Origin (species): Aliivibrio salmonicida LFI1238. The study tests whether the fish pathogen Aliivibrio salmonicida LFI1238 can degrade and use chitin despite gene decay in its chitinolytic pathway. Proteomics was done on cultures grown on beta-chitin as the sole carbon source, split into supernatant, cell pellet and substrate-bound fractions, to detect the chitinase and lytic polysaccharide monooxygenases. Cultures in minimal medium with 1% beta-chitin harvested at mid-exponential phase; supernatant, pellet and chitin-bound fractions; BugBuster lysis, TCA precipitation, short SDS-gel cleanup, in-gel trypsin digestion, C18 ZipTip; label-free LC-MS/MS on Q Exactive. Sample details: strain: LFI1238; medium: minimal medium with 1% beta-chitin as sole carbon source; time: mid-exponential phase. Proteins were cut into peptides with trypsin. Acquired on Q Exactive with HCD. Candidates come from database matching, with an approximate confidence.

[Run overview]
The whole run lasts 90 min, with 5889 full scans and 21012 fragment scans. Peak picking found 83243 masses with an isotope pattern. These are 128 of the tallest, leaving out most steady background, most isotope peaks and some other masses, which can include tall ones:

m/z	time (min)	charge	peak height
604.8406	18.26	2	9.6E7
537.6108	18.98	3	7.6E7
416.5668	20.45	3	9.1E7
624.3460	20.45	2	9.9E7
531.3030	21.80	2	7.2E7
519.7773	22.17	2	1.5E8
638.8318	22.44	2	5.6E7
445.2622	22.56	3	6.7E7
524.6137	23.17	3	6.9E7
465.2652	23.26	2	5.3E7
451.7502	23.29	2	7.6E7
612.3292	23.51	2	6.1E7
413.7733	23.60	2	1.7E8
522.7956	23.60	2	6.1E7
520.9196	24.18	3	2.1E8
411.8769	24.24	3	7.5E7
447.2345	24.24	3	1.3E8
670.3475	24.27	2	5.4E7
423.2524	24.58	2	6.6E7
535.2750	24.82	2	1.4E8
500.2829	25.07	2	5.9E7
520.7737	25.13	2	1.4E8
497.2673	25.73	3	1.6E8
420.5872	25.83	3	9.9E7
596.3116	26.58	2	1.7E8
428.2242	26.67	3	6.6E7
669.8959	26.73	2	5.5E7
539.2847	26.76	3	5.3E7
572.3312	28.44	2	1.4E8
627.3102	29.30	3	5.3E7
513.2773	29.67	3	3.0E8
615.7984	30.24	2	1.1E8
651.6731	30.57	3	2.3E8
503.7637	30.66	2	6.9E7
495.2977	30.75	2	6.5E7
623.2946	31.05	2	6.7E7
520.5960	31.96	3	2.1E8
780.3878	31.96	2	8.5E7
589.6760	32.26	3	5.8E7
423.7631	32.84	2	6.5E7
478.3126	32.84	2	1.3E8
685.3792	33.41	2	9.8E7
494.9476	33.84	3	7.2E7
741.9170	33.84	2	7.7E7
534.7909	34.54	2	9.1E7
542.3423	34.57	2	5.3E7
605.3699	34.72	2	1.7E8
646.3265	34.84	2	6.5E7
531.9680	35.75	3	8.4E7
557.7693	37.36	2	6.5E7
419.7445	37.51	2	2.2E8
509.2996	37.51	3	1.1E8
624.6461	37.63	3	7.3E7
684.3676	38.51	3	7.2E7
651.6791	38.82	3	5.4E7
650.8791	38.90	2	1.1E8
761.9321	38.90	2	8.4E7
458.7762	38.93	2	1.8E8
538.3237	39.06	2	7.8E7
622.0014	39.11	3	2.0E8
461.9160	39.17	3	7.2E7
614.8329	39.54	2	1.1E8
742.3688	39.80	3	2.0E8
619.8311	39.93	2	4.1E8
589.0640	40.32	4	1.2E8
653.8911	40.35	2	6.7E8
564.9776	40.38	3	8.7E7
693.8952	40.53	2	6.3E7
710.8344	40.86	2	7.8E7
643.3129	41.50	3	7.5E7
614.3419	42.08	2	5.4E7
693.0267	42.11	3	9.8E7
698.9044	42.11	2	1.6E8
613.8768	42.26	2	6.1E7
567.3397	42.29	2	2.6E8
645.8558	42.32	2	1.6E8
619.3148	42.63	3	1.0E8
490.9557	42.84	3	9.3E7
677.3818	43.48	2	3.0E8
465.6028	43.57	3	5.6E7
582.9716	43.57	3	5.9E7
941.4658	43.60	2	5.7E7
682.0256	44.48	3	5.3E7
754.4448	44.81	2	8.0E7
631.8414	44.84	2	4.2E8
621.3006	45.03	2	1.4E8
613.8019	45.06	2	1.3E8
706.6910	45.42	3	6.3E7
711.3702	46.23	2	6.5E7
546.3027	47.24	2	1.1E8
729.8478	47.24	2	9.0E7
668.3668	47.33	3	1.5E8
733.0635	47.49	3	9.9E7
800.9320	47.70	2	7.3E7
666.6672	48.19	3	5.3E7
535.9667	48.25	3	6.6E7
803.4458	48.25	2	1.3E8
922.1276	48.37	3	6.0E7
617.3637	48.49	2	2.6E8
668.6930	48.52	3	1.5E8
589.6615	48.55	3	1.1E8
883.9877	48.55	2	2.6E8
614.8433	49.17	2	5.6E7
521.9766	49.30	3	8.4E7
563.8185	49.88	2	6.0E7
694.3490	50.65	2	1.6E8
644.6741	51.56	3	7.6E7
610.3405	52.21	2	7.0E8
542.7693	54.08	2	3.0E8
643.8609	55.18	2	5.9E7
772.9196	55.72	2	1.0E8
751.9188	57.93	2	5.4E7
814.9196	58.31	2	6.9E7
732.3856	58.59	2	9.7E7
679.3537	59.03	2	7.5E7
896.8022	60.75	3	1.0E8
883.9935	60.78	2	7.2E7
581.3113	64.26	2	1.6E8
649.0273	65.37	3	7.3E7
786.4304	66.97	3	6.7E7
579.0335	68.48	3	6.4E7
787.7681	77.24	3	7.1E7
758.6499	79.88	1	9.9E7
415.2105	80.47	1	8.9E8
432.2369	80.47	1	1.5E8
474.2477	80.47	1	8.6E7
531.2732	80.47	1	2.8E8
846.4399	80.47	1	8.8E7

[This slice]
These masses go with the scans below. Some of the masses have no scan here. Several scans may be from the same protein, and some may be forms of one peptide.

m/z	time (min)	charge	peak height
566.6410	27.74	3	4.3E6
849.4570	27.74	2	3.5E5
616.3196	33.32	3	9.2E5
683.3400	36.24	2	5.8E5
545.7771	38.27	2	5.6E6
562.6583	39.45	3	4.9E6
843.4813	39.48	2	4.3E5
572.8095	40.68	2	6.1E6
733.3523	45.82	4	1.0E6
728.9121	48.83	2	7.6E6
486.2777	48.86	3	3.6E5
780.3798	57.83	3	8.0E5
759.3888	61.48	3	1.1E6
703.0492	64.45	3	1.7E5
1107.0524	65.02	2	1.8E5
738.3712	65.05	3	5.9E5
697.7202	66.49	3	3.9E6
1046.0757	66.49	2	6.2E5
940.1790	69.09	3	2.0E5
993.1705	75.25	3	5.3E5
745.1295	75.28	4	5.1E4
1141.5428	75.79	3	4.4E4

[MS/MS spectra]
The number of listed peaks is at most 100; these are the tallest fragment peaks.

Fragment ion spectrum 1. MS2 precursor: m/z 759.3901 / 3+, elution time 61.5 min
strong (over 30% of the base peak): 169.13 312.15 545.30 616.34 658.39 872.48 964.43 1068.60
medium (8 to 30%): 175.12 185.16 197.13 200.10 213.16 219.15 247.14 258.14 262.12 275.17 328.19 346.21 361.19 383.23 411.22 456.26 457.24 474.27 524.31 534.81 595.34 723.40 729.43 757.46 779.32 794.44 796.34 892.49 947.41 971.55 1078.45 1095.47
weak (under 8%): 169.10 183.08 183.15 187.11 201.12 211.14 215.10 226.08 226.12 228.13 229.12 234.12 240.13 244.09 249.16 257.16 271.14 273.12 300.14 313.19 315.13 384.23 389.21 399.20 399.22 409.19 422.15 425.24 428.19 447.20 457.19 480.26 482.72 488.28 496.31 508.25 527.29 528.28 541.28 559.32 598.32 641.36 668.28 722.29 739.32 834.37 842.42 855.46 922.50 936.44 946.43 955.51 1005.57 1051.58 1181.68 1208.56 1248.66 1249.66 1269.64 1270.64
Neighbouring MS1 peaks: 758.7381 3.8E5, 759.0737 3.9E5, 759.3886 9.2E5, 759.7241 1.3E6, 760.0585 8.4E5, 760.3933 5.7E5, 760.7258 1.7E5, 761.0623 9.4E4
Rank 1: VFNFC[Carbamidomethyl]AGPAMLPVDVLAQAQK
Probability correct: 99%
Source protein: Phosphoserine aminotransferase (serC, B6EHR4)
Peaks accounted for:
| m/z | ion |
|---|---|
| 169.10 | internal-PA |
| 169.13 | internal-PV-CO |
| 183.15 | internal-LP-CO |
| 187.11 | internal-VD-CO |
| 197.13 | internal-PV |
| 200.10 | internal-AQ |
| 211.14 | internal-LP |
| 215.10 | internal-VD |
| 219.15 | a2 |
| 226.12 | internal-AGP |
| 234.12 | internal-FN-CO |
| 247.14 | b2 |
| 257.16 | y2-H2O |
| 258.14 | y2-NH3 |
| 262.12 | internal-FN |
| 271.14 | internal-AQA |
| 275.17 | y2 |
| 300.14 | internal-PAM |
| 312.15 | internal-PVD |
| 313.19 | internal-LAQ |
| 328.19 | internal-DVL |
| 346.21 | y3 |
| 361.19 | b3 |
| 384.23 | internal-LAQA |
| 399.20 | internal-AQAQ |
| 399.22 | internal-DVLA |
| 409.19 | internal-FNF |
| 411.22 | internal-PVDV |
| 422.15 | internal-NFC[Carbamidomethyl] |
| 425.24 | internal-LPVD |
| 456.26 | y4-H2O |
| 457.24 | y4-NH3 |
| 474.27 | y4 |
| 480.26 | a4 |
| 508.25 | b4 |
| 524.31 | internal-PVDVL |
| 528.28 | y5-NH3 |
| 534.81 | y10++ |
| 545.30 | y5 |
| 595.34 | internal-PVDVLA |
| 641.36 | y6-NH3 |
| 658.39 | y6 |
| 668.28 | b5 |
| 722.29 | b6-NH3 |
| 739.32 | b6 |
| 757.46 | y7 |
| 779.32 | b7-NH3 |
| 796.34 | b7 |
| 855.46 | y8-NH3 |
| 872.48 | y8 |
| 936.44 | a9 |
| 946.43 | b9-H2O |
| 947.41 | b9-NH3 |
| 964.43 | b9 |
| 971.55 | y9 |
| 1051.58 | y10-NH3 |
| 1068.60 | y10 |
| 1078.45 | b10-NH3 |
| 1095.47 | b10 |
| 1181.68 | y11 |
| 1208.56 | b11 |
Another precursor seems to contribute: VLVEEASNIANELYLGAVVDR, charge 3, m/z 758.74; its peaks: y1 175.12, b2 213.16, y3 389.21, y4 488.28, y5 559.32, y6 616.34, y7 729.43, b8 842.42, y8 892.49, b9 955.51, y9 1005.57, y11 1248.66, b12 1269.64

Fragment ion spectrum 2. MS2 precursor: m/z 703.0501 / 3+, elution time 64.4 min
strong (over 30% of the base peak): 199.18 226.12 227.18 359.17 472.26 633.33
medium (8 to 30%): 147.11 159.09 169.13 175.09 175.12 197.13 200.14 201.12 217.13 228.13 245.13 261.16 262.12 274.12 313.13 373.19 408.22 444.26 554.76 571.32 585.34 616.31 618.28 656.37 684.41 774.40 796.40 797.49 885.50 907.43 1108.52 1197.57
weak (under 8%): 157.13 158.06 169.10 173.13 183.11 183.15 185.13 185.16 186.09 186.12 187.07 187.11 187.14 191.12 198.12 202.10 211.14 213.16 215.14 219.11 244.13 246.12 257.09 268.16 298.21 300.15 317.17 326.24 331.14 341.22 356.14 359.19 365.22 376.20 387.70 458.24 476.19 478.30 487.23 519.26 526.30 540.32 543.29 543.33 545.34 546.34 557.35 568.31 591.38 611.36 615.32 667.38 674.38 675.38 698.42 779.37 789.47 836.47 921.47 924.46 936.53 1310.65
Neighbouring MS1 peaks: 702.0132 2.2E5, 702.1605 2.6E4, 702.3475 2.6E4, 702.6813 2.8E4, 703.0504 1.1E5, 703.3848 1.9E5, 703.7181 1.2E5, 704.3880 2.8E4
Rank 1: ILVPFNIIAW[Oxidation]QYPQFNK
Probability correct: 75%
Could also be: none of these (prob. 25%)
Source protein: Membrane protein (VSAL_II0322, B6EQU8), if the peptide is right
Peaks accounted for:
| m/z | ion |
|---|---|
| 147.11 | y1 |
| 159.09 | immonium W |
| 199.18 | a2 |
| 227.18 | b2 |
| 244.13 | y2-NH3 |
| 261.16 | y2 |
| 298.21 | internal-IIA |
| 317.17 | y5++ |
| 326.24 | b3 |
| 341.22 | internal-NII |
| 359.17 | internal-PFN |
| 373.19 | internal-PQF |
| 408.22 | y3 |
| 458.24 | internal-VPFN |
| 472.26 | internal-PFNI |
| 487.23 | internal-PQFN |
| 519.26 | y4-NH3 |
| 585.34 | internal-PFNII |
| 616.31 | y5-NH3 |
| 633.33 | y5 |
| 667.38 | b6-NH3 |
| 684.41 | b6 |
| 779.37 | y6-NH3 |
| 796.40 | y6 |
| 797.49 | b7 |
| 907.43 | y7-NH3 |
| 924.46 | y7 |
| 1197.57 | y9 |
| 1310.65 | y10 |

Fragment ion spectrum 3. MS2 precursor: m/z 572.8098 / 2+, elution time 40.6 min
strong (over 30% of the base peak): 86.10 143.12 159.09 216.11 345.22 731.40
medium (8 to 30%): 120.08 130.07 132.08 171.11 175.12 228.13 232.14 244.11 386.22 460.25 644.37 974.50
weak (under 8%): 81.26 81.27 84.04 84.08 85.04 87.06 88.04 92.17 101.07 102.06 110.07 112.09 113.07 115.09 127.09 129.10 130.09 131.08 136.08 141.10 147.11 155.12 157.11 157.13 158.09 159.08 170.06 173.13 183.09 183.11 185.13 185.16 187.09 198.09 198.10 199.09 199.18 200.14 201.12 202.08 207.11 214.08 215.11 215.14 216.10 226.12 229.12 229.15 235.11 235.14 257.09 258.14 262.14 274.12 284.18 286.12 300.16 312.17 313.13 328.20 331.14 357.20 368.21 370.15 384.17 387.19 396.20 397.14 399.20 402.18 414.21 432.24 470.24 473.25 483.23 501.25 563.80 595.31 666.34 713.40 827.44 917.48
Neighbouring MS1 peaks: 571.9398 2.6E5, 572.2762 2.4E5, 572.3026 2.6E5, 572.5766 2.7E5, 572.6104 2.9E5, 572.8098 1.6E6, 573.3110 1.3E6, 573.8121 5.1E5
Rank 1: GIGWSAIDIGR
Probability correct: 99%
Source protein: Membrane protein (VSAL_II0322, B6EQU8)
Peaks accounted for:
| m/z | ion |
|---|---|
| 86.10 | immonium L/I |
| 88.04 | immonium D |
| 112.09 | immonium R-NH3 |
| 131.08 | internal-SA-CO |
| 143.12 | a2 |
| 157.11 | y1-H2O |
| 157.13 | internal-AI-CO |
| 158.09 | y1-NH3 |
| 159.08 | internal-SA |
| 159.09 | immonium W |
| 171.11 | b2 |
| 175.12 | y1 |
| 185.13 | internal-AI |
| 200.14 | a3 |
| 201.12 | internal-ID-CO |
| 215.11 | y2-NH3 |
| 216.11 | internal-GW-CO |
| 228.13 | b3 |
| 229.12 | internal-ID |
| 232.14 | y2 |
| 244.11 | internal-GW |
| 274.12 | internal-WS |
| 300.16 | internal-AID |
| 313.13 | internal-GWS-H2O |
| 328.20 | y3-NH3 |
| 331.14 | internal-GWS |
| 345.22 | y3 |
| 357.20 | y7-H2O++ |
| 386.22 | a4 |
| 387.19 | internal-SAID |
| 396.20 | b4-H2O |
| 402.18 | internal-GWSA |
| 414.21 | b4 |
| 460.25 | y4 |
| 473.25 | a5 |
| 483.23 | b5-H2O |
| 501.25 | b5 |
| 563.80 | parent-H2O++ |
| 644.37 | y6 |
| 713.40 | y7-H2O |
| 731.40 | y7 |
| 917.48 | y8 |
| 974.50 | y9 |

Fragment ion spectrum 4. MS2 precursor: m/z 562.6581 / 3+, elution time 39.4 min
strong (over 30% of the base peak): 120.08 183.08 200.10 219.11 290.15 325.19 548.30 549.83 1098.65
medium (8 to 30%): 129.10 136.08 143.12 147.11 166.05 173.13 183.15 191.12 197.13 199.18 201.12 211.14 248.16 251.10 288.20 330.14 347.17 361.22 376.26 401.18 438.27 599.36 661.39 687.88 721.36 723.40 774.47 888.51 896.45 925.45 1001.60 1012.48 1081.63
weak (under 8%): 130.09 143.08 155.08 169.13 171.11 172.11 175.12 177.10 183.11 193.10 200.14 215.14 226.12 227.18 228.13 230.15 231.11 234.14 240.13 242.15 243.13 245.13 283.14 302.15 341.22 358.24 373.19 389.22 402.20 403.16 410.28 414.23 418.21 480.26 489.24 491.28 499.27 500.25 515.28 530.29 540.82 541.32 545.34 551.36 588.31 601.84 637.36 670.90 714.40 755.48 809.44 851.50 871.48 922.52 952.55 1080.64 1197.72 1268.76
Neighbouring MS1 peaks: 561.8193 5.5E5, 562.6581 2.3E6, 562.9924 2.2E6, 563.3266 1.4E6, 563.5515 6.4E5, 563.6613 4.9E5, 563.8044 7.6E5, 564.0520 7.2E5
Rank 1: AQFAAVPLNLLGDKTK
Probability correct: 99%
Source protein: Phosphoserine aminotransferase (serC, B6EHR4)
Peaks accounted for:
| m/z | ion |
|---|---|
| 120.08 | immonium F |
| 129.10 | y1-H2O |
| 130.09 | y1-NH3 |
| 143.08 | internal-AA |
| 143.12 | internal-AV-CO |
| 147.11 | y1 |
| 169.13 | internal-VP-CO |
| 171.11 | internal-AV |
| 172.11 | a2 |
| 183.08 | b2-NH3 |
| 183.15 | internal-PL-CO |
| 191.12 | internal-FA-CO |
| 197.13 | internal-VP |
| 199.18 | internal-LL-CO |
| 200.10 | b2 |
| 200.14 | internal-LN-CO |
| 211.14 | internal-PL |
| 219.11 | internal-FA |
| 227.18 | internal-LL |
| 228.13 | internal-LN |
| 230.15 | y2-H2O |
| 242.15 | internal-AAV |
| 248.16 | y2 |
| 290.15 | internal-FAA |
| 325.19 | internal-PLN |
| 330.14 | b3-NH3 |
| 341.22 | internal-LNL |
| 347.17 | b3 |
| 358.24 | y3-H2O |
| 376.26 | y3 |
| 389.22 | internal-FAAV |
| 401.18 | b4-NH3 |
| 402.20 | internal-GDKT |
| 414.23 | internal-LGDK |
| 418.21 | b4 |
| 438.27 | internal-PLNL |
| 489.24 | b5 |
| 491.28 | y4 |
| 530.29 | y5-H2O |
| 540.82 | y10-H2O++ |
| 541.32 | y10-NH3++ |
| 548.30 | y5 |
| 549.83 | y10++ |
| 551.36 | internal-PLNLL |
| 588.31 | b6 |
| 599.36 | y11++ |
| 661.39 | y6 |
| 774.47 | y7 |
| 871.48 | y8-NH3 |
| 888.51 | y8 |
| 1001.60 | y9 |
| 1080.64 | y10-H2O |
| 1081.63 | y10-NH3 |
| 1098.65 | y10 |
| 1197.72 | y11 |
| 1268.76 | y12 |

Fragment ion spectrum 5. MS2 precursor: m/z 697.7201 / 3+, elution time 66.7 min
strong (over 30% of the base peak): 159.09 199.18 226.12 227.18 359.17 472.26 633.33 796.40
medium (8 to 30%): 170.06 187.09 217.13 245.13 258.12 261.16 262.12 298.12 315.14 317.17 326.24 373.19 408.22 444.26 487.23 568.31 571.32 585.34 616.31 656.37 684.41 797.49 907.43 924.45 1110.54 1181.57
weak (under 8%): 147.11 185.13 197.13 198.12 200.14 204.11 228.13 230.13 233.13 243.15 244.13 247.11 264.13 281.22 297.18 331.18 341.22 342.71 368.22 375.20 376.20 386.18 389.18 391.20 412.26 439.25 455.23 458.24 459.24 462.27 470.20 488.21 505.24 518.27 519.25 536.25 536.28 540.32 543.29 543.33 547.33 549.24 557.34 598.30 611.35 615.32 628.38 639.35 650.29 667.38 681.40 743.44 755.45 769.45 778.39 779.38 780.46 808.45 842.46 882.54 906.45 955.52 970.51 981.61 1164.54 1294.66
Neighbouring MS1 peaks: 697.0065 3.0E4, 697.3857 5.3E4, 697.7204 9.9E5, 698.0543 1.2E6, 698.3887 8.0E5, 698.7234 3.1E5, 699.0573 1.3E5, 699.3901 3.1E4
Rank 1: ILVPFNIIAWQYPQFNK
Probability correct: 99%
Source protein: Membrane protein (VSAL_II0322, B6EQU8)
Peaks accounted for:
| m/z | ion |
|---|---|
| 147.11 | y1 |
| 159.09 | immonium W |
| 185.13 | internal-IA |
| 197.13 | internal-VP |
| 198.12 | internal-PQ-CO |
| 199.18 | a2 |
| 200.14 | internal-NI-CO |
| 217.13 | internal-PF-CO |
| 226.12 | internal-PQ |
| 227.18 | b2 |
| 228.13 | internal-NI |
| 230.13 | internal-AW-CO |
| 243.15 | y2-H2O |
| 244.13 | y2-NH3 |
| 245.13 | internal-PF |
| 258.12 | internal-AW |
| 261.16 | y2 |
| 262.12 | internal-FN |
| 315.14 | internal-WQ |
| 317.17 | y5++ |
| 326.24 | b3 |
| 341.22 | internal-NII |
| 359.17 | internal-PFN |
| 373.19 | internal-PQF |
| 375.20 | internal-FNI |
| 386.18 | internal-AWQ |
| 389.18 | internal-QYP |
| 391.20 | y3-NH3 |
| 408.22 | y3 |
| 412.26 | internal-NIIA |
| 458.24 | internal-VPFN |
| 472.26 | internal-PFNI |
| 487.23 | internal-PQFN |
| 518.27 | y4-H2O |
| 519.25 | y4-NH3 |
| 536.25 | internal-YPQF |
| 536.28 | y4 |
| 549.24 | internal-AWQY |
| 585.34 | internal-PFNII |
| 616.31 | y5-NH3 |
| 633.33 | y5 |
| 656.37 | internal-PFNIIA |
| 667.38 | b6-NH3 |
| 684.41 | b6 |
| 779.38 | y6-NH3 |
| 780.46 | b7-NH3 |
| 796.40 | y6 |
| 797.49 | b7 |
| 907.43 | y7-NH3 |
| 924.45 | y7 |
| 981.61 | b9 |
| 1110.54 | y8 |
| 1164.54 | y9-NH3 |
| 1181.57 | y9 |
| 1294.66 | y10 |

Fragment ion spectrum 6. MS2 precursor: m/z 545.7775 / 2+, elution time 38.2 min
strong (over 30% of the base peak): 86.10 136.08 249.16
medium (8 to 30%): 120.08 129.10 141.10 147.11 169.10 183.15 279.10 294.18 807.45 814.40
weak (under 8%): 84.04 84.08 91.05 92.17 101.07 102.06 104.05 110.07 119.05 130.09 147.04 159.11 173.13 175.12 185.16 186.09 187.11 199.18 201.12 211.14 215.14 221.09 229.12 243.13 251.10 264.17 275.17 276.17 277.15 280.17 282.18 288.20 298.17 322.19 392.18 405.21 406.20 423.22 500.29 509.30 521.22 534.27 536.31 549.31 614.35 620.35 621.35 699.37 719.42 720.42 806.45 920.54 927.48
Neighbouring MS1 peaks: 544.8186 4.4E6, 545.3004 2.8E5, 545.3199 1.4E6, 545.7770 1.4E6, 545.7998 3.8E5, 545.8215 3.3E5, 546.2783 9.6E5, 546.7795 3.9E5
Rank 1: YIDYLEFK
Probability correct: 99%
Source protein: Membrane protein (VSAL_II0322, B6EQU8)
Peaks accounted for:
| m/z | ion |
|---|---|
| 84.04 | immonium E-H2O |
| 84.08 | immonium K-NH3 |
| 86.10 | immonium L/I |
| 102.06 | immonium E |
| 120.08 | immonium F |
| 129.10 | y1-H2O |
| 130.09 | y1-NH3 |
| 136.08 | immonium Y |
| 147.11 | y1 |
| 201.12 | internal-ID-CO |
| 215.14 | internal-LE-CO |
| 229.12 | internal-ID |
| 243.13 | internal-LE |
| 249.16 | a2 |
| 251.10 | internal-DY-CO |
| 276.17 | y2-H2O |
| 277.15 | b2 |
| 279.10 | internal-DY |
| 294.18 | y2 |
| 392.18 | b3 |
| 405.21 | y3-H2O |
| 406.20 | y3-NH3 |
| 423.22 | y3 |
| 521.22 | internal-DYLE |
| 536.31 | y4 |
| 699.37 | y5 |
| 814.40 | y6 |
| 927.48 | y7 |
Another precursor seems to contribute: APISVANFIR, charge 2, m/z 544.32; its peaks: b2 169.10, y1 175.12, b3 282.18, y2 288.20, y4 549.31, y5 620.35, y6 719.42, y7 806.45

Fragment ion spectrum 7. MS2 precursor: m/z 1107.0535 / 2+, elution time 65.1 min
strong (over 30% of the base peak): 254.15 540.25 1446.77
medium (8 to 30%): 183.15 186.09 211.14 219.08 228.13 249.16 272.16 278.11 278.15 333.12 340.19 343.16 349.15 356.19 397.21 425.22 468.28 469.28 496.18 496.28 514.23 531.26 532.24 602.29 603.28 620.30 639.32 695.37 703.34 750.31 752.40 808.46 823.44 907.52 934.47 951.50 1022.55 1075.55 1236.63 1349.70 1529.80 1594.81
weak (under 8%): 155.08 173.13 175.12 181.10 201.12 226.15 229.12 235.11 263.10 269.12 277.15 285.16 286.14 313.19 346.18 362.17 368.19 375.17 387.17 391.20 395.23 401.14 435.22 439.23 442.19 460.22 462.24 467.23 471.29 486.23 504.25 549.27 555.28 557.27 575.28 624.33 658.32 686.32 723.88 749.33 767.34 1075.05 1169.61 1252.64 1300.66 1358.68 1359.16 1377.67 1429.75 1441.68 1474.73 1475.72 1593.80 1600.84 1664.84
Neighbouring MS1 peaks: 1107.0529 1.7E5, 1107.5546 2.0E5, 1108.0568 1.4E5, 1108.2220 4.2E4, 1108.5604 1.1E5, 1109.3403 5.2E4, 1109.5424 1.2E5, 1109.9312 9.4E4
Rank 1: ASIYNAM[Oxidation]PLEGVQALVDFMK
Probability correct: 99%
Source protein: Phosphoserine aminotransferase (serC, B6EHR4)
Peaks accounted for:
| m/z | ion |
|---|---|
| 173.13 | internal-SI-CO |
| 183.15 | internal-PL-CO |
| 186.09 | internal-NA |
| 201.12 | internal-SI |
| 211.14 | internal-PL |
| 219.08 | internal-AM[Oxidation] |
| 228.13 | internal-VQ |
| 235.11 | internal-DF-CO |
| 249.16 | internal-IY-CO |
| 254.15 | b3-H2O |
| 263.10 | internal-DF |
| 272.16 | b3 |
| 277.15 | internal-IY |
| 278.11 | internal-YN |
| 278.15 | y2 |
| 285.16 | internal-GVQ |
| 286.14 | internal-EGV |
| 313.19 | internal-QAL |
| 333.12 | internal-NAM[Oxidation] |
| 340.19 | internal-PLE |
| 349.15 | internal-YNA |
| 356.19 | internal-GVQA |
| 362.17 | internal-VDF |
| 391.20 | internal-IYN |
| 397.21 | internal-PLEG |
| 425.22 | y3 |
| 435.22 | b4 |
| 462.24 | internal-IYNA |
| 496.18 | internal-YNAM[Oxidation] |
| 496.28 | internal-PLEGV |
| 531.26 | b5-H2O |
| 532.24 | b5-NH3 |
| 540.25 | y4 |
| 549.27 | b5 |
| 602.29 | b6-H2O |
| 603.28 | b6-NH3 |
| 620.30 | b6 |
| 624.33 | internal-PLEGVQ |
| 639.32 | y5 |
| 703.34 | b7-CH4SO |
| 723.88 | y13++ |
| 749.33 | b7-H2O |
| 750.31 | b7-NH3 |
| 752.40 | y6 |
| 767.34 | b7 |
| 823.44 | y7 |
| 934.47 | y8-NH3 |
| 951.50 | y8 |
| 1075.05 | parent-CH4SO++ |
| 1075.55 | parent-CH4SO++ M+1 |
| 1236.63 | y11 |
| 1349.70 | y12 |
| 1429.75 | y13-NH3 |
| 1446.77 | y13 |
| 1529.80 | y14-CH4SO |
| 1593.80 | y14 |
| 1594.81 | y14 M+1 |
| 1600.84 | y15-CH4SO |
| 1664.84 | y15 |

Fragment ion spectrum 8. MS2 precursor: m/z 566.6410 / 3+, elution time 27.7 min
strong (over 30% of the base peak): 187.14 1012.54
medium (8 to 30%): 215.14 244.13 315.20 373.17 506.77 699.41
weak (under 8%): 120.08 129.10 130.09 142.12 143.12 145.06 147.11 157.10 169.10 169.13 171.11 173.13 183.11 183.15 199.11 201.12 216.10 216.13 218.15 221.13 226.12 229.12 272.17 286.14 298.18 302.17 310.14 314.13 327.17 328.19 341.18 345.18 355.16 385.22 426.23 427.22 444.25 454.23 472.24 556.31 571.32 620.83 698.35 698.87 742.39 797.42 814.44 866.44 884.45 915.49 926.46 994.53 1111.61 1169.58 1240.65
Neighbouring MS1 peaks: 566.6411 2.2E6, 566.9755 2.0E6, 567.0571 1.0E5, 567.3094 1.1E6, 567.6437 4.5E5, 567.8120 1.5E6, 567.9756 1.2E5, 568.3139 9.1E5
Rank 1: TISGVEVPTDLRDPAK
Probability correct: 99%
Source protein: Membrane protein (VSAL_II0322, B6EQU8)
Peaks accounted for:
| m/z | ion |
|---|---|
| 129.10 | y1-H2O |
| 130.09 | y1-NH3 |
| 145.06 | internal-SG |
| 147.11 | y1 |
| 157.10 | internal-GV |
| 169.10 | internal-PA |
| 171.11 | internal-PT-CO |
| 187.14 | a2 |
| 199.11 | internal-PT |
| 201.12 | y2-NH3 |
| 215.14 | b2 |
| 218.15 | y2 |
| 226.12 | internal-SGV-H2O |
| 229.12 | internal-VE |
| 244.13 | internal-SGV |
| 286.14 | internal-GVE |
| 298.18 | y3-NH3 |
| 302.17 | b3 |
| 314.13 | internal-PTD |
| 315.20 | y3 |
| 328.19 | internal-VEV |
| 341.18 | b4-H2O |
| 373.17 | internal-SGVE |
| 385.22 | internal-DLR |
| 427.22 | internal-EVPT |
| 506.77 | y9++ |
| 556.31 | y10++ |
| 620.83 | y11++ |
| 698.35 | internal-PTDLRD |
| 698.87 | y13++ |
| 699.41 | y6 |
| 742.39 | y14++ |
| 797.42 | y7-NH3 |
| 814.44 | y7 |
| 915.49 | y8 |
| 994.53 | y9-H2O |
| 1012.54 | y9 |
| 1111.61 | y10 |
| 1240.65 | y11 |

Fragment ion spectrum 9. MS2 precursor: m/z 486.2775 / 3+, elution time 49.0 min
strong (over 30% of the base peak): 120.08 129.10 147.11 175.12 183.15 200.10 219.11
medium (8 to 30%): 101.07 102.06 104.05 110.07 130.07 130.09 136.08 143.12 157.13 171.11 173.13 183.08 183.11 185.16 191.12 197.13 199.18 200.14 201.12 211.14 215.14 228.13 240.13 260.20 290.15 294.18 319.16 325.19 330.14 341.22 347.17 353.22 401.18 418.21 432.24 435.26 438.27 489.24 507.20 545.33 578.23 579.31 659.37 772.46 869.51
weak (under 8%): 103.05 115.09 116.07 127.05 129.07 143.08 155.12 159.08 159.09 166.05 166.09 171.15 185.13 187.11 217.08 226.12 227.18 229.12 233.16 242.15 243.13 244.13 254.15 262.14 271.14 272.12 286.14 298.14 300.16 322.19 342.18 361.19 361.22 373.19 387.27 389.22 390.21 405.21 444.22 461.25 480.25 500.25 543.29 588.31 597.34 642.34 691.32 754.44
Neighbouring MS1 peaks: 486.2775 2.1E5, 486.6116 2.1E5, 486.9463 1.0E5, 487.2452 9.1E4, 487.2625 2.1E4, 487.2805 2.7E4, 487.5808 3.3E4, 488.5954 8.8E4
Against scan 4, the neutral mass is about 229.14 Da lighter. The peaks in common include scan 4's b2, b3, b4, b5, b6 and y1. Shifted by that mass: scan 4's y4 to 262.14 (y2 here), y5 to 319.16 (y3 here), y6 to 432.24 (y4 here), y7 to 545.33 (y5 here), y8 to 659.37 (y6 here).
Rank 1: AQFAAVPLNLLGDK
Probability correct: 99%
Source protein: Phosphoserine aminotransferase (serC, B6EHR4)
Peaks accounted for:
| m/z | ion |
|---|---|
| 101.07 | immonium Q |
| 120.08 | immonium F |
| 129.10 | y1-H2O |
| 130.09 | y1-NH3 |
| 147.11 | y1 |
| 183.08 | b2-NH3 |
| 200.10 | b2 |
| 242.15 | internal-AAV |
| 244.13 | y2-H2O |
| 262.14 | y2 |
| 286.14 | internal-LGD |
| 290.15 | internal-FAA |
| 319.16 | y3 |
| 325.19 | internal-PLN |
| 330.14 | b3-NH3 |
| 341.22 | internal-LNL |
| 347.17 | b3 |
| 389.22 | internal-FAAV |
| 390.21 | a4 |
| 401.18 | b4-NH3 |
| 418.21 | b4 |
| 432.24 | y4 |
| 435.26 | y8++ |
| 438.27 | internal-PLNL |
| 461.25 | a5 |
| 489.24 | b5 |
| 545.33 | y5 |
| 588.31 | b6 |
| 642.34 | y6-NH3 |
| 659.37 | y6 |
| 754.44 | y7-H2O |
| 772.46 | y7 |
| 869.51 | y8 |

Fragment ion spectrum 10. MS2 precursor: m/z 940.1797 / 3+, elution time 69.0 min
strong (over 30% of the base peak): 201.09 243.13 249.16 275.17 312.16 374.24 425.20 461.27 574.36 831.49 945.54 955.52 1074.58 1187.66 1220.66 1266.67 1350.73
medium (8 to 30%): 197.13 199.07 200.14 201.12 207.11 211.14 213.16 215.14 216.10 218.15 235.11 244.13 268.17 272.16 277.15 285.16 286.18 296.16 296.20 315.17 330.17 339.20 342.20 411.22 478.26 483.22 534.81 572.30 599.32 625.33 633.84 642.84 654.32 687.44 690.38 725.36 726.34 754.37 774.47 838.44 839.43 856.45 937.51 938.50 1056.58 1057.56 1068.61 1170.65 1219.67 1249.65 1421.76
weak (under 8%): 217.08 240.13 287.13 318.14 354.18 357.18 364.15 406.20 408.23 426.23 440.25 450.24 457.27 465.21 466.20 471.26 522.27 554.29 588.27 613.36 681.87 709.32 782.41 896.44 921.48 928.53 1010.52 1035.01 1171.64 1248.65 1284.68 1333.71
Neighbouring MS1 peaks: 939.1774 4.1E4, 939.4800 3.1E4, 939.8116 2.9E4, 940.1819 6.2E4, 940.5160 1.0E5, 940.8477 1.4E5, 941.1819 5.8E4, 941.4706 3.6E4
Rank 1: AITANTNGIVLESLAYIENGSLLSVGAK
Probability correct: 99%
Source protein: Membrane protein (VSAL_II0322, B6EQU8)
Peaks accounted for:
| m/z | ion |
|---|---|
| 197.13 | internal-IT-H2O |
| 199.07 | internal-ES-H2O |
| 200.14 | y2-H2O |
| 201.12 | y2-NH3 |
| 207.11 | internal-AY-CO |
| 213.16 | internal-IV |
| 215.14 | internal-IT |
| 216.10 | internal-NT |
| 217.08 | internal-ES |
| 218.15 | y2 |
| 235.11 | internal-AY |
| 243.13 | internal-LE |
| 244.13 | internal-SVG |
| 249.16 | internal-YI-CO |
| 268.17 | b3-H2O |
| 272.16 | internal-SLA |
| 275.17 | y3 |
| 277.15 | internal-YI |
| 285.16 | internal-NGI |
| 286.18 | b3 |
| 287.13 | internal-TAN |
| 312.16 | internal-LES-H2O |
| 315.17 | internal-SVGA |
| 330.17 | internal-LES |
| 339.20 | b4-H2O |
| 342.20 | internal-VLE |
| 357.18 | internal-IEN |
| 374.24 | y4 |
| 406.20 | internal-YIE |
| 461.27 | y5 |
| 471.26 | b5 |
| 554.29 | b6-H2O |
| 572.30 | b6 |
| 574.36 | y6 |
| 687.44 | y7 |
| 725.36 | b8-H2O |
| 726.34 | b8-NH3 |
| 774.47 | y8 |
| 831.49 | y9 |
| 838.44 | b9-H2O |
| 839.43 | b9-NH3 |
| 856.45 | b9 |
| 937.51 | b10-H2O |
| 938.50 | b10-NH3 |
| 945.54 | y10 |
| 955.52 | b10 |
| 1056.58 | y11-H2O |
| 1057.56 | y11-NH3 |
| 1068.61 | b11 |
| 1074.58 | y11 |
| 1187.66 | y12 |
| 1266.67 | b13-H2O |
| 1284.68 | b13 |
| 1333.71 | y13-NH3 |
| 1350.73 | y13 |
| 1421.76 | y14 |

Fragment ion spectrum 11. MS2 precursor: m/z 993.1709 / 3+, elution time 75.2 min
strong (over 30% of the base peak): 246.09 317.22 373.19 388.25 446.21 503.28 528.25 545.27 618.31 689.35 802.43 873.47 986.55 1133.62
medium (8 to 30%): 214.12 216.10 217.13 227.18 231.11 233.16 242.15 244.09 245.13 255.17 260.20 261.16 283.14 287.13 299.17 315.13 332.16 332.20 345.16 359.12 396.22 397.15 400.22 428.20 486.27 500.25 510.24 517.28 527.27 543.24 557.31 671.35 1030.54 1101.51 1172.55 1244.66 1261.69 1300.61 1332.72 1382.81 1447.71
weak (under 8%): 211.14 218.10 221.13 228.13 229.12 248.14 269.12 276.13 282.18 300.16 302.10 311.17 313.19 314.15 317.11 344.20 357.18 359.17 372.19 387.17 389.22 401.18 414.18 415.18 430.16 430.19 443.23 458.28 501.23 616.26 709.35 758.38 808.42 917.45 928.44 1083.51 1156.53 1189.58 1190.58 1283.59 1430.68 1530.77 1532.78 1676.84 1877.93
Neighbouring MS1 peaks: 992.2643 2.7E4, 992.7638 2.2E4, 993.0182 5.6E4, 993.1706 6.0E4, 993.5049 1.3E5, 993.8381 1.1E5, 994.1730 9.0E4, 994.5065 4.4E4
Rank 1: SLMNVPFQLANSDLDAQFLALADDAGLK
Probability correct: 99%
Source protein: Phosphoserine aminotransferase (serC, B6EHR4)
Peaks accounted for:
| m/z | ion |
|---|---|
| 214.12 | internal-NV |
| 217.13 | internal-PF-CO |
| 218.10 | internal-MN-CO |
| 229.12 | internal-DL |
| 233.16 | internal-FL-CO |
| 242.15 | internal-QL |
| 244.09 | internal-DAG |
| 245.13 | internal-PF |
| 246.09 | internal-MN |
| 248.14 | internal-FQ-CO |
| 260.20 | y2 |
| 261.16 | internal-FL |
| 276.13 | internal-FQ |
| 299.17 | internal-LAN |
| 300.16 | internal-LDA |
| 302.10 | internal-ADD |
| 311.17 | internal-NVP |
| 313.19 | internal-QLA |
| 314.15 | b3-H2O |
| 315.13 | internal-DAQ |
| 317.11 | internal-NSD |
| 317.22 | y3 |
| 332.16 | b3 |
| 332.20 | internal-FLA |
| 344.20 | internal-VPF |
| 345.16 | internal-MNV |
| 357.18 | internal-DAGL |
| 359.12 | internal-DDAG |
| 359.17 | internal-LMN |
| 373.19 | internal-PFQ |
| 388.25 | y4 |
| 389.22 | internal-FQL |
| 415.18 | internal-DLDA |
| 428.20 | b4-H2O |
| 430.19 | internal-NSDL |
| 446.21 | b4 |
| 486.27 | internal-PFQL |
| 503.28 | y5 |
| 517.28 | a5 |
| 527.27 | b5-H2O |
| 528.25 | b5-NH3 |
| 545.27 | b5 |
| 557.31 | internal-PFQLA |
| 618.31 | y6 |
| 671.35 | internal-PFQLAN |
| 689.35 | y7 |
| 802.43 | y8 |
| 873.47 | y9 |
| 917.45 | b8 |
| 986.55 | y10 |
| 1030.54 | b9 |
| 1133.62 | y11 |
| 1244.66 | y12-NH3 |
| 1261.69 | y12 |
| 1332.72 | y13 |
| 1530.77 | b14 |

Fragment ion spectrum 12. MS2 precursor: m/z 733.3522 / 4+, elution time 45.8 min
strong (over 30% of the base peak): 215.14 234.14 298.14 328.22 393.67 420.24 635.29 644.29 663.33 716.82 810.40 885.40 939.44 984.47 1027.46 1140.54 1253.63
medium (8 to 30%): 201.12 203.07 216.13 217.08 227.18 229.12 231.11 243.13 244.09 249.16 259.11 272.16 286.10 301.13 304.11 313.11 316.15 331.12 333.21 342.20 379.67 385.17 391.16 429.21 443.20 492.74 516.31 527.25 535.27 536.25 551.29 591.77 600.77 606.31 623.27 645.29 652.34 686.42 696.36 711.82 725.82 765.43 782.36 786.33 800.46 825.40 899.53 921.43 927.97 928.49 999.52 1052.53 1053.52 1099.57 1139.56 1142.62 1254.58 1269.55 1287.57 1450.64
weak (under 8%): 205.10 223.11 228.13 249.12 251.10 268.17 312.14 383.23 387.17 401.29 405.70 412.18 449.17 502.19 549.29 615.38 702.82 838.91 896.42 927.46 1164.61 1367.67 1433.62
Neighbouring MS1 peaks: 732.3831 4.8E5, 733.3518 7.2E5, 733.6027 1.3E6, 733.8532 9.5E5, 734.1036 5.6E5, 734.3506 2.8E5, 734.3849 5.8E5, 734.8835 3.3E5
Rank 1: YHAHNYVVSESYILDSLEFGADSVSK
Probability correct: 99%
Source protein: Membrane protein (VSAL_II0322, B6EQU8)
Peaks accounted for:
| m/z | ion |
|---|---|
| 201.12 | internal-SL |
| 203.07 | internal-DS |
| 205.10 | internal-FG |
| 215.14 | internal-LE-CO |
| 216.13 | y2-H2O |
| 217.08 | internal-SE |
| 223.11 | internal-SY-CO |
| 227.18 | internal-IL |
| 229.12 | internal-LD |
| 234.14 | y2 |
| 243.13 | internal-LE |
| 244.09 | internal-GAD |
| 251.10 | internal-SY |
| 286.10 | internal-SES-H2O |
| 298.14 | internal-VSE-H2O |
| 301.13 | b2 |
| 304.11 | internal-SES |
| 312.14 | b5++ |
| 316.15 | internal-VSE |
| 331.12 | internal-GADS |
| 333.21 | y3 |
| 342.20 | internal-ILD |
| 391.16 | internal-FGAD |
| 393.67 | b6++ |
| 405.70 | y8++ |
| 420.24 | y4 |
| 443.20 | b7++ |
| 492.74 | b8++ |
| 527.25 | b9-H2O++ |
| 535.27 | y5 |
| 536.25 | b9++ |
| 591.77 | b10-H2O++ |
| 600.77 | b10++ |
| 606.31 | y6 |
| 623.27 | b5 |
| 635.29 | b11-H2O++ |
| 644.29 | b11++ |
| 663.33 | y7 |
| 716.82 | b12-H2O++ |
| 725.82 | b12++ |
| 782.36 | b13++ |
| 786.33 | b6 |
| 810.40 | y8 |
| 838.91 | b14++ |
| 885.40 | b7 |
| 896.42 | b15++ |
| 921.43 | y9-H2O |
| 939.44 | y9 |
| 984.47 | b8 |
| 1052.53 | y10 |
| 1139.56 | y11 |
| 1254.58 | y12 |
| 1269.55 | b11-H2O |
| 1287.57 | b11 |
| 1367.67 | y13 |
| 1433.62 | b12-NH3 |
| 1450.64 | b12 |

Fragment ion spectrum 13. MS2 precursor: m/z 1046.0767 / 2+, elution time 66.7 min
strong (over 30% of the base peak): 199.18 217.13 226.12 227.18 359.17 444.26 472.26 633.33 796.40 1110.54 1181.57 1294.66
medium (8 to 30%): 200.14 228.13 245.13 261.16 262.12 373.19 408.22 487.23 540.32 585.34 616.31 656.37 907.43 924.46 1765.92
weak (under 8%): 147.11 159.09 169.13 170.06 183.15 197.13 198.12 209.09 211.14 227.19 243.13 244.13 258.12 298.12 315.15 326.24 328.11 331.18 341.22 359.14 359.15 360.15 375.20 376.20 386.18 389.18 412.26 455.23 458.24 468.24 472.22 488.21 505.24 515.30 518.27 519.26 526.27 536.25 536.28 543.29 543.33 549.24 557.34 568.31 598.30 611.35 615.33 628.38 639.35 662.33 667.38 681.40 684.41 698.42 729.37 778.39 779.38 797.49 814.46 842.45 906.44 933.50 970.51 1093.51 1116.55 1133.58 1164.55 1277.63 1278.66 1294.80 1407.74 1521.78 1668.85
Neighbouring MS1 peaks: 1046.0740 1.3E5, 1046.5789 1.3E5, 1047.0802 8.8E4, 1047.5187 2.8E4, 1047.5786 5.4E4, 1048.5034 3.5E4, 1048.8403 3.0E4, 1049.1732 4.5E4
The same neutral mass as scan 5, in a different charge state and at about the same time. The peaks in common include that scan's y3, y4, y5, y6, y7, y8, y9 and y10.
Rank 1: ILVPFNIIAWQYPQFNK
Probability correct: 99%
Source protein: Membrane protein (VSAL_II0322, B6EQU8)
Peaks accounted for:
| m/z | ion |
|---|---|
| 147.11 | y1 |
| 159.09 | immonium W |
| 169.13 | internal-VP-CO |
| 197.13 | internal-VP |
| 198.12 | internal-PQ-CO |
| 199.18 | a2 |
| 200.14 | internal-NI-CO |
| 217.13 | internal-PF-CO |
| 226.12 | internal-PQ |
| 227.18 | b2 |
| 228.13 | internal-NI |
| 244.13 | y2-NH3 |
| 245.13 | internal-PF |
| 258.12 | internal-AW |
| 261.16 | y2 |
| 262.12 | internal-FN |
| 315.15 | internal-WQ |
| 326.24 | b3 |
| 341.22 | internal-NII |
| 359.17 | internal-PFN |
| 373.19 | internal-PQF |
| 375.20 | internal-FNI |
| 386.18 | internal-AWQ |
| 389.18 | internal-QYP |
| 408.22 | y3 |
| 412.26 | internal-NIIA |
| 458.24 | internal-VPFN |
| 472.26 | internal-PFNI |
| 487.23 | internal-PQFN |
| 518.27 | y4-H2O |
| 519.26 | y4-NH3 |
| 536.25 | internal-YPQF |
| 536.28 | y4 |
| 549.24 | internal-AWQY |
| 585.34 | internal-PFNII |
| 616.31 | y5-NH3 |
| 633.33 | y5 |
| 656.37 | internal-PFNIIA |
| 667.38 | b6-NH3 |
| 684.41 | b6 |
| 779.38 | y6-NH3 |
| 796.40 | y6 |
| 797.49 | b7 |
| 907.43 | y7-NH3 |
| 924.46 | y7 |
| 1093.51 | y8-NH3 |
| 1110.54 | y8 |
| 1164.55 | y9-NH3 |
| 1181.57 | y9 |
| 1277.63 | y10-NH3 |
| 1294.66 | y10 |
| 1407.74 | y11 |
| 1521.78 | y12 |
| 1668.85 | y13 |
| 1765.92 | y14 |

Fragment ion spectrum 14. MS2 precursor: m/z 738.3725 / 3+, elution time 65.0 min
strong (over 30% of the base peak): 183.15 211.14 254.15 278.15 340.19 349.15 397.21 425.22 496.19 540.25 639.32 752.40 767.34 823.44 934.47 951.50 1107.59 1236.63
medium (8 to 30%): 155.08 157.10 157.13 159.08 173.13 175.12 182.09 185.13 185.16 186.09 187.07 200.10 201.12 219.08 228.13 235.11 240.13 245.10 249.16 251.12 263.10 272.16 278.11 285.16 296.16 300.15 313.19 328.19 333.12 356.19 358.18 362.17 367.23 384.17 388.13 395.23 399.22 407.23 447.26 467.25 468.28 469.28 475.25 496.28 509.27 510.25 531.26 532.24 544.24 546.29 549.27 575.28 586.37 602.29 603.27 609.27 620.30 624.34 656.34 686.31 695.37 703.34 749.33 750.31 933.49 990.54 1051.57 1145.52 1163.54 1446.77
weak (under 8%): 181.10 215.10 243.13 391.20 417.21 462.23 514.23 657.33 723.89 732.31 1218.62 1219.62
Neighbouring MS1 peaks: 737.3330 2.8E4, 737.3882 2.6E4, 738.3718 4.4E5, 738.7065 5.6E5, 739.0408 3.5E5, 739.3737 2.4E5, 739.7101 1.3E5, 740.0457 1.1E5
The same neutral mass as scan 7, in a different charge state and at about the same time. Recurring here: scan 7's y4, y5, y6, y7, y8, y11, y13 and y13++.
Rank 1: ASIYNAM[Oxidation]PLEGVQALVDFMK
Probability correct: 99%
Source protein: Phosphoserine aminotransferase (serC, B6EHR4)
Peaks accounted for:
| m/z | ion |
|---|---|
| 157.10 | internal-GV |
| 157.13 | internal-AL-CO |
| 159.08 | b2 |
| 173.13 | internal-SI-CO |
| 183.15 | internal-PL-CO |
| 185.13 | internal-AL |
| 186.09 | internal-NA |
| 187.07 | internal-EG |
| 200.10 | internal-QA |
| 201.12 | internal-SI |
| 211.14 | internal-PL |
| 215.10 | internal-VD |
| 219.08 | internal-AM[Oxidation] |
| 228.13 | internal-VQ |
| 235.11 | internal-DF-CO |
| 243.13 | internal-LE |
| 245.10 | internal-M[Oxidation]P |
| 254.15 | b3-H2O |
| 263.10 | internal-DF |
| 272.16 | b3 |
| 278.11 | internal-YN |
| 278.15 | y2 |
| 285.16 | internal-GVQ |
| 300.15 | internal-LEG |
| 313.19 | internal-QAL |
| 328.19 | internal-LVD |
| 333.12 | internal-NAM[Oxidation] |
| 340.19 | internal-PLE |
| 349.15 | internal-YNA |
| 356.19 | internal-GVQA |
| 358.18 | internal-M[Oxidation]PL |
| 362.17 | internal-VDF |
| 391.20 | internal-IYN |
| 397.21 | internal-PLEG |
| 399.22 | internal-LEGV |
| 417.21 | b4-H2O |
| 425.22 | y3 |
| 462.23 | internal-IYNA |
| 467.25 | y8-H2O++ |
| 496.19 | internal-YNAM[Oxidation] |
| 496.28 | internal-PLEGV |
| 531.26 | b5-H2O |
| 532.24 | b5-NH3 |
| 540.25 | y4 |
| 549.27 | b5 |
| 602.29 | b6-H2O |
| 603.27 | b6-NH3 |
| 620.30 | b6 |
| 624.34 | internal-PLEGVQ |
| 639.32 | y5 |
| 703.34 | b7-CH4SO |
| 723.89 | y13++ |
| 749.33 | b7-H2O |
| 750.31 | b7-NH3 |
| 752.40 | y6 |
| 767.34 | b7 |
| 823.44 | y7 |
| 933.49 | y8-H2O |
| 934.47 | y8-NH3 |
| 951.50 | y8 |
| 1107.59 | y10 |
| 1145.52 | b11-H2O |
| 1163.54 | b11 |
| 1218.62 | y11-H2O |
| 1219.62 | y11-H2O M+1 |
| 1236.63 | y11 |
| 1446.77 | y13 |

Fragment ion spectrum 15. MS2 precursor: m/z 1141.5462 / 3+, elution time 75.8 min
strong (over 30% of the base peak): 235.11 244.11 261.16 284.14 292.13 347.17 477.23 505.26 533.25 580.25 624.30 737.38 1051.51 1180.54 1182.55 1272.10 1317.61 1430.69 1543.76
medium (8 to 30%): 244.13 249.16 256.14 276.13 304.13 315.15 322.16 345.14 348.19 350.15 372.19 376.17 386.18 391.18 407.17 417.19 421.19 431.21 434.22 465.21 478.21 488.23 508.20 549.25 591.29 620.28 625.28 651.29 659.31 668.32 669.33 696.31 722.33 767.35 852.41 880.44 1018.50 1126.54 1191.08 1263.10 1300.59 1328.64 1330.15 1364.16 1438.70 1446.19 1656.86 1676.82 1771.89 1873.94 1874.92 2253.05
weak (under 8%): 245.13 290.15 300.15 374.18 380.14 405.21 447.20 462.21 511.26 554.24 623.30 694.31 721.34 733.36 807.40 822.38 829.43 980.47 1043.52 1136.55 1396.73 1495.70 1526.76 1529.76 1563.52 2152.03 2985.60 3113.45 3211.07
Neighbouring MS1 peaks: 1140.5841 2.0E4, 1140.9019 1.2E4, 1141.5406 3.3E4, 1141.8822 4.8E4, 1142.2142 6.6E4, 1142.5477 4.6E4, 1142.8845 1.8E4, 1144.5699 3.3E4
Rank 1: AAFGWYALYQTDYTDLLIHEAQDLFSENK
Probability correct: 99%
Source protein: Membrane protein (VSAL_II0322, B6EQU8)
Peaks accounted for:
| m/z | ion |
|---|---|
| 235.11 | internal-YA |
| 244.11 | internal-GW |
| 244.13 | y2-NH3 |
| 261.16 | y2 |
| 276.13 | internal-AFG |
| 290.15 | b3 |
| 292.13 | internal-YQ |
| 322.16 | internal-WY-CO |
| 345.14 | internal-QTD |
| 347.17 | b4 |
| 348.19 | internal-YAL |
| 350.15 | internal-WY |
| 372.19 | y3-H2O |
| 380.14 | internal-TDY |
| 391.18 | internal-FGW |
| 405.21 | internal-LYQ |
| 407.17 | internal-GWY |
| 421.19 | internal-WYA |
| 462.21 | internal-AFGW |
| 477.23 | y4 |
| 478.21 | internal-GWYA |
| 505.26 | a5 |
| 508.20 | internal-YQTD |
| 511.26 | internal-YALY |
| 533.25 | b5 |
| 554.24 | internal-FGWY |
| 624.30 | y5 |
| 659.31 | y11++ |
| 668.32 | a6 |
| 696.31 | b6 |
| 737.38 | y6 |
| 767.35 | b7 |
| 852.41 | y7 |
| 880.44 | b8 |
| 980.47 | y8 |
| 1018.50 | y17++ |
| 1051.51 | y9 |
| 1126.54 | y19++ |
| 1180.54 | y10 |
| 1263.10 | y21-H2O++ |
| 1272.10 | y21++ |
| 1317.61 | y11 |
| 1328.64 | y22++ |
| 1364.16 | y23++ |
| 1430.69 | y12 |
| 1526.76 | y13-NH3 |
| 1543.76 | y13 |
| 1656.86 | y14 |
| 1771.89 | y15 |

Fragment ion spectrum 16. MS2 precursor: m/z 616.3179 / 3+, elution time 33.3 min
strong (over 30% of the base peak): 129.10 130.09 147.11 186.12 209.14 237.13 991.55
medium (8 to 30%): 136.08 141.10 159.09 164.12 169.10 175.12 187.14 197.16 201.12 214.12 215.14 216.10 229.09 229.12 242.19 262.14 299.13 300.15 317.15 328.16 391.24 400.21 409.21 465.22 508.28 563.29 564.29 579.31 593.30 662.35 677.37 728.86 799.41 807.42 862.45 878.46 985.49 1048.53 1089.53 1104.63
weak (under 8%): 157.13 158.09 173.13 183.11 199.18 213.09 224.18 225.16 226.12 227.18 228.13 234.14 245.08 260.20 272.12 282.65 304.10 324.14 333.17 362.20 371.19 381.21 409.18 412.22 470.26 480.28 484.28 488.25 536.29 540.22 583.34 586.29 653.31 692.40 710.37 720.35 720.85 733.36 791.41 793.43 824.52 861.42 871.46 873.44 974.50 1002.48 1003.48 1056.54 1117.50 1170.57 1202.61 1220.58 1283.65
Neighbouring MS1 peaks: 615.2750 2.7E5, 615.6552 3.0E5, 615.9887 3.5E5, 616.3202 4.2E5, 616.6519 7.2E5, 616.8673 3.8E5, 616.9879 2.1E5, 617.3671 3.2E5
Rank 1: HVNNVLNAWHVGDMIK
Probability correct: 99%
Source protein: Membrane protein (VSAL_II0322, B6EQU8)
Peaks accounted for:
| m/z | ion |
|---|---|
| 129.10 | y1-H2O |
| 130.09 | y1-NH3 |
| 147.11 | y1 |
| 159.09 | immonium W |
| 209.14 | a2 |
| 237.13 | b2 |
| 242.19 | y2-H2O |
| 260.20 | y2 |
| 272.12 | internal-VGD |
| 282.65 | b5++ |
| 304.10 | internal-GDM |
| 328.16 | internal-VNN |
| 333.17 | b3-H2O |
| 391.24 | y3 |
| 400.21 | y7++ |
| 409.18 | internal-HVGD |
| 465.22 | b4 |
| 488.25 | y4-H2O |
| 536.29 | a5 |
| 563.29 | y5 |
| 564.29 | b5 |
| 593.30 | b10++ |
| 662.35 | y6 |
| 677.37 | b6 |
| 720.35 | b13-NH3++ |
| 720.85 | b13-NH3++ M+1 |
| 728.86 | b13++ |
| 791.41 | b7 |
| 799.41 | y7 |
| 862.45 | b8 |
| 985.49 | y8 |
| 1048.53 | b9 |
| 1056.54 | y9 |
| 1170.57 | y10 |
| 1283.65 | y11 |

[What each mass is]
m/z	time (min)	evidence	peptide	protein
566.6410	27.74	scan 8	TISGVEVPTDLRDPAK	Membrane protein (B6EQU8)
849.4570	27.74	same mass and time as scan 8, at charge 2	TISGVEVPTDLRDPAK	Membrane protein (B6EQU8)
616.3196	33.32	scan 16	HVNNVLNAWHVGDMIK	Membrane protein (B6EQU8)
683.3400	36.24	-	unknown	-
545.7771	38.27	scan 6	YIDYLEFK	Membrane protein (B6EQU8)
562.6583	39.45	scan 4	AQFAAVPLNLLGDKTK	serC
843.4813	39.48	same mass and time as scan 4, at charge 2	AQFAAVPLNLLGDKTK	serC
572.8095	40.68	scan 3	GIGWSAIDIGR	Membrane protein (B6EQU8)
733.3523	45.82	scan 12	YHAHNYVVSESYILDSLEFGADSVSK	Membrane protein (B6EQU8)
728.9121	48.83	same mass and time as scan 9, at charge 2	AQFAAVPLNLLGDK	serC
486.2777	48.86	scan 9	AQFAAVPLNLLGDK	serC
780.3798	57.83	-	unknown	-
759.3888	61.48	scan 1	VFNFC[Carbamidomethyl]AGPAMLPVDVLAQAQK	serC
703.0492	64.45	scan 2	ILVPFNIIAW[Oxidation]QYPQFNK (uncertain)	Membrane protein (B6EQU8), if the peptide is right
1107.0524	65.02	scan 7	ASIYNAM[Oxidation]PLEGVQALVDFMK	serC
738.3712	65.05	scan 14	ASIYNAM[Oxidation]PLEGVQALVDFMK	serC
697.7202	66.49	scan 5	ILVPFNIIAWQYPQFNK	Membrane protein (B6EQU8)
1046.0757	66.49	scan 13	ILVPFNIIAWQYPQFNK	Membrane protein (B6EQU8)
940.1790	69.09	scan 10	AITANTNGIVLESLAYIENGSLLSVGAK	Membrane protein (B6EQU8)
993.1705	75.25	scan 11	SLMNVPFQLANSDLDAQFLALADDAGLK	serC
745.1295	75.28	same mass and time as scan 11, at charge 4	SLMNVPFQLANSDLDAQFLALADDAGLK	serC
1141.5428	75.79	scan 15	AAFGWYALYQTDYTDLLIHEAQDLFSENK	Membrane protein (B6EQU8)

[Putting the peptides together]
- Scans 1, 4, 7, 9, 11 and 14: 5 peptides of Phosphoserine aminotransferase (serC, B6EHR4). These scans cover residues 4-24, 78-93, 294-321 and 334-353 of its 360 residues.
- Scans 3, 5, 6, 8, 10, 12, 13, 15 and 16: 8 peptides of Membrane protein (VSAL_II0322, B6EQU8). These scans cover residues 163-206, 253-302, 368-396 and 412-439 of its 439 residues. Scan 2 may belong here too.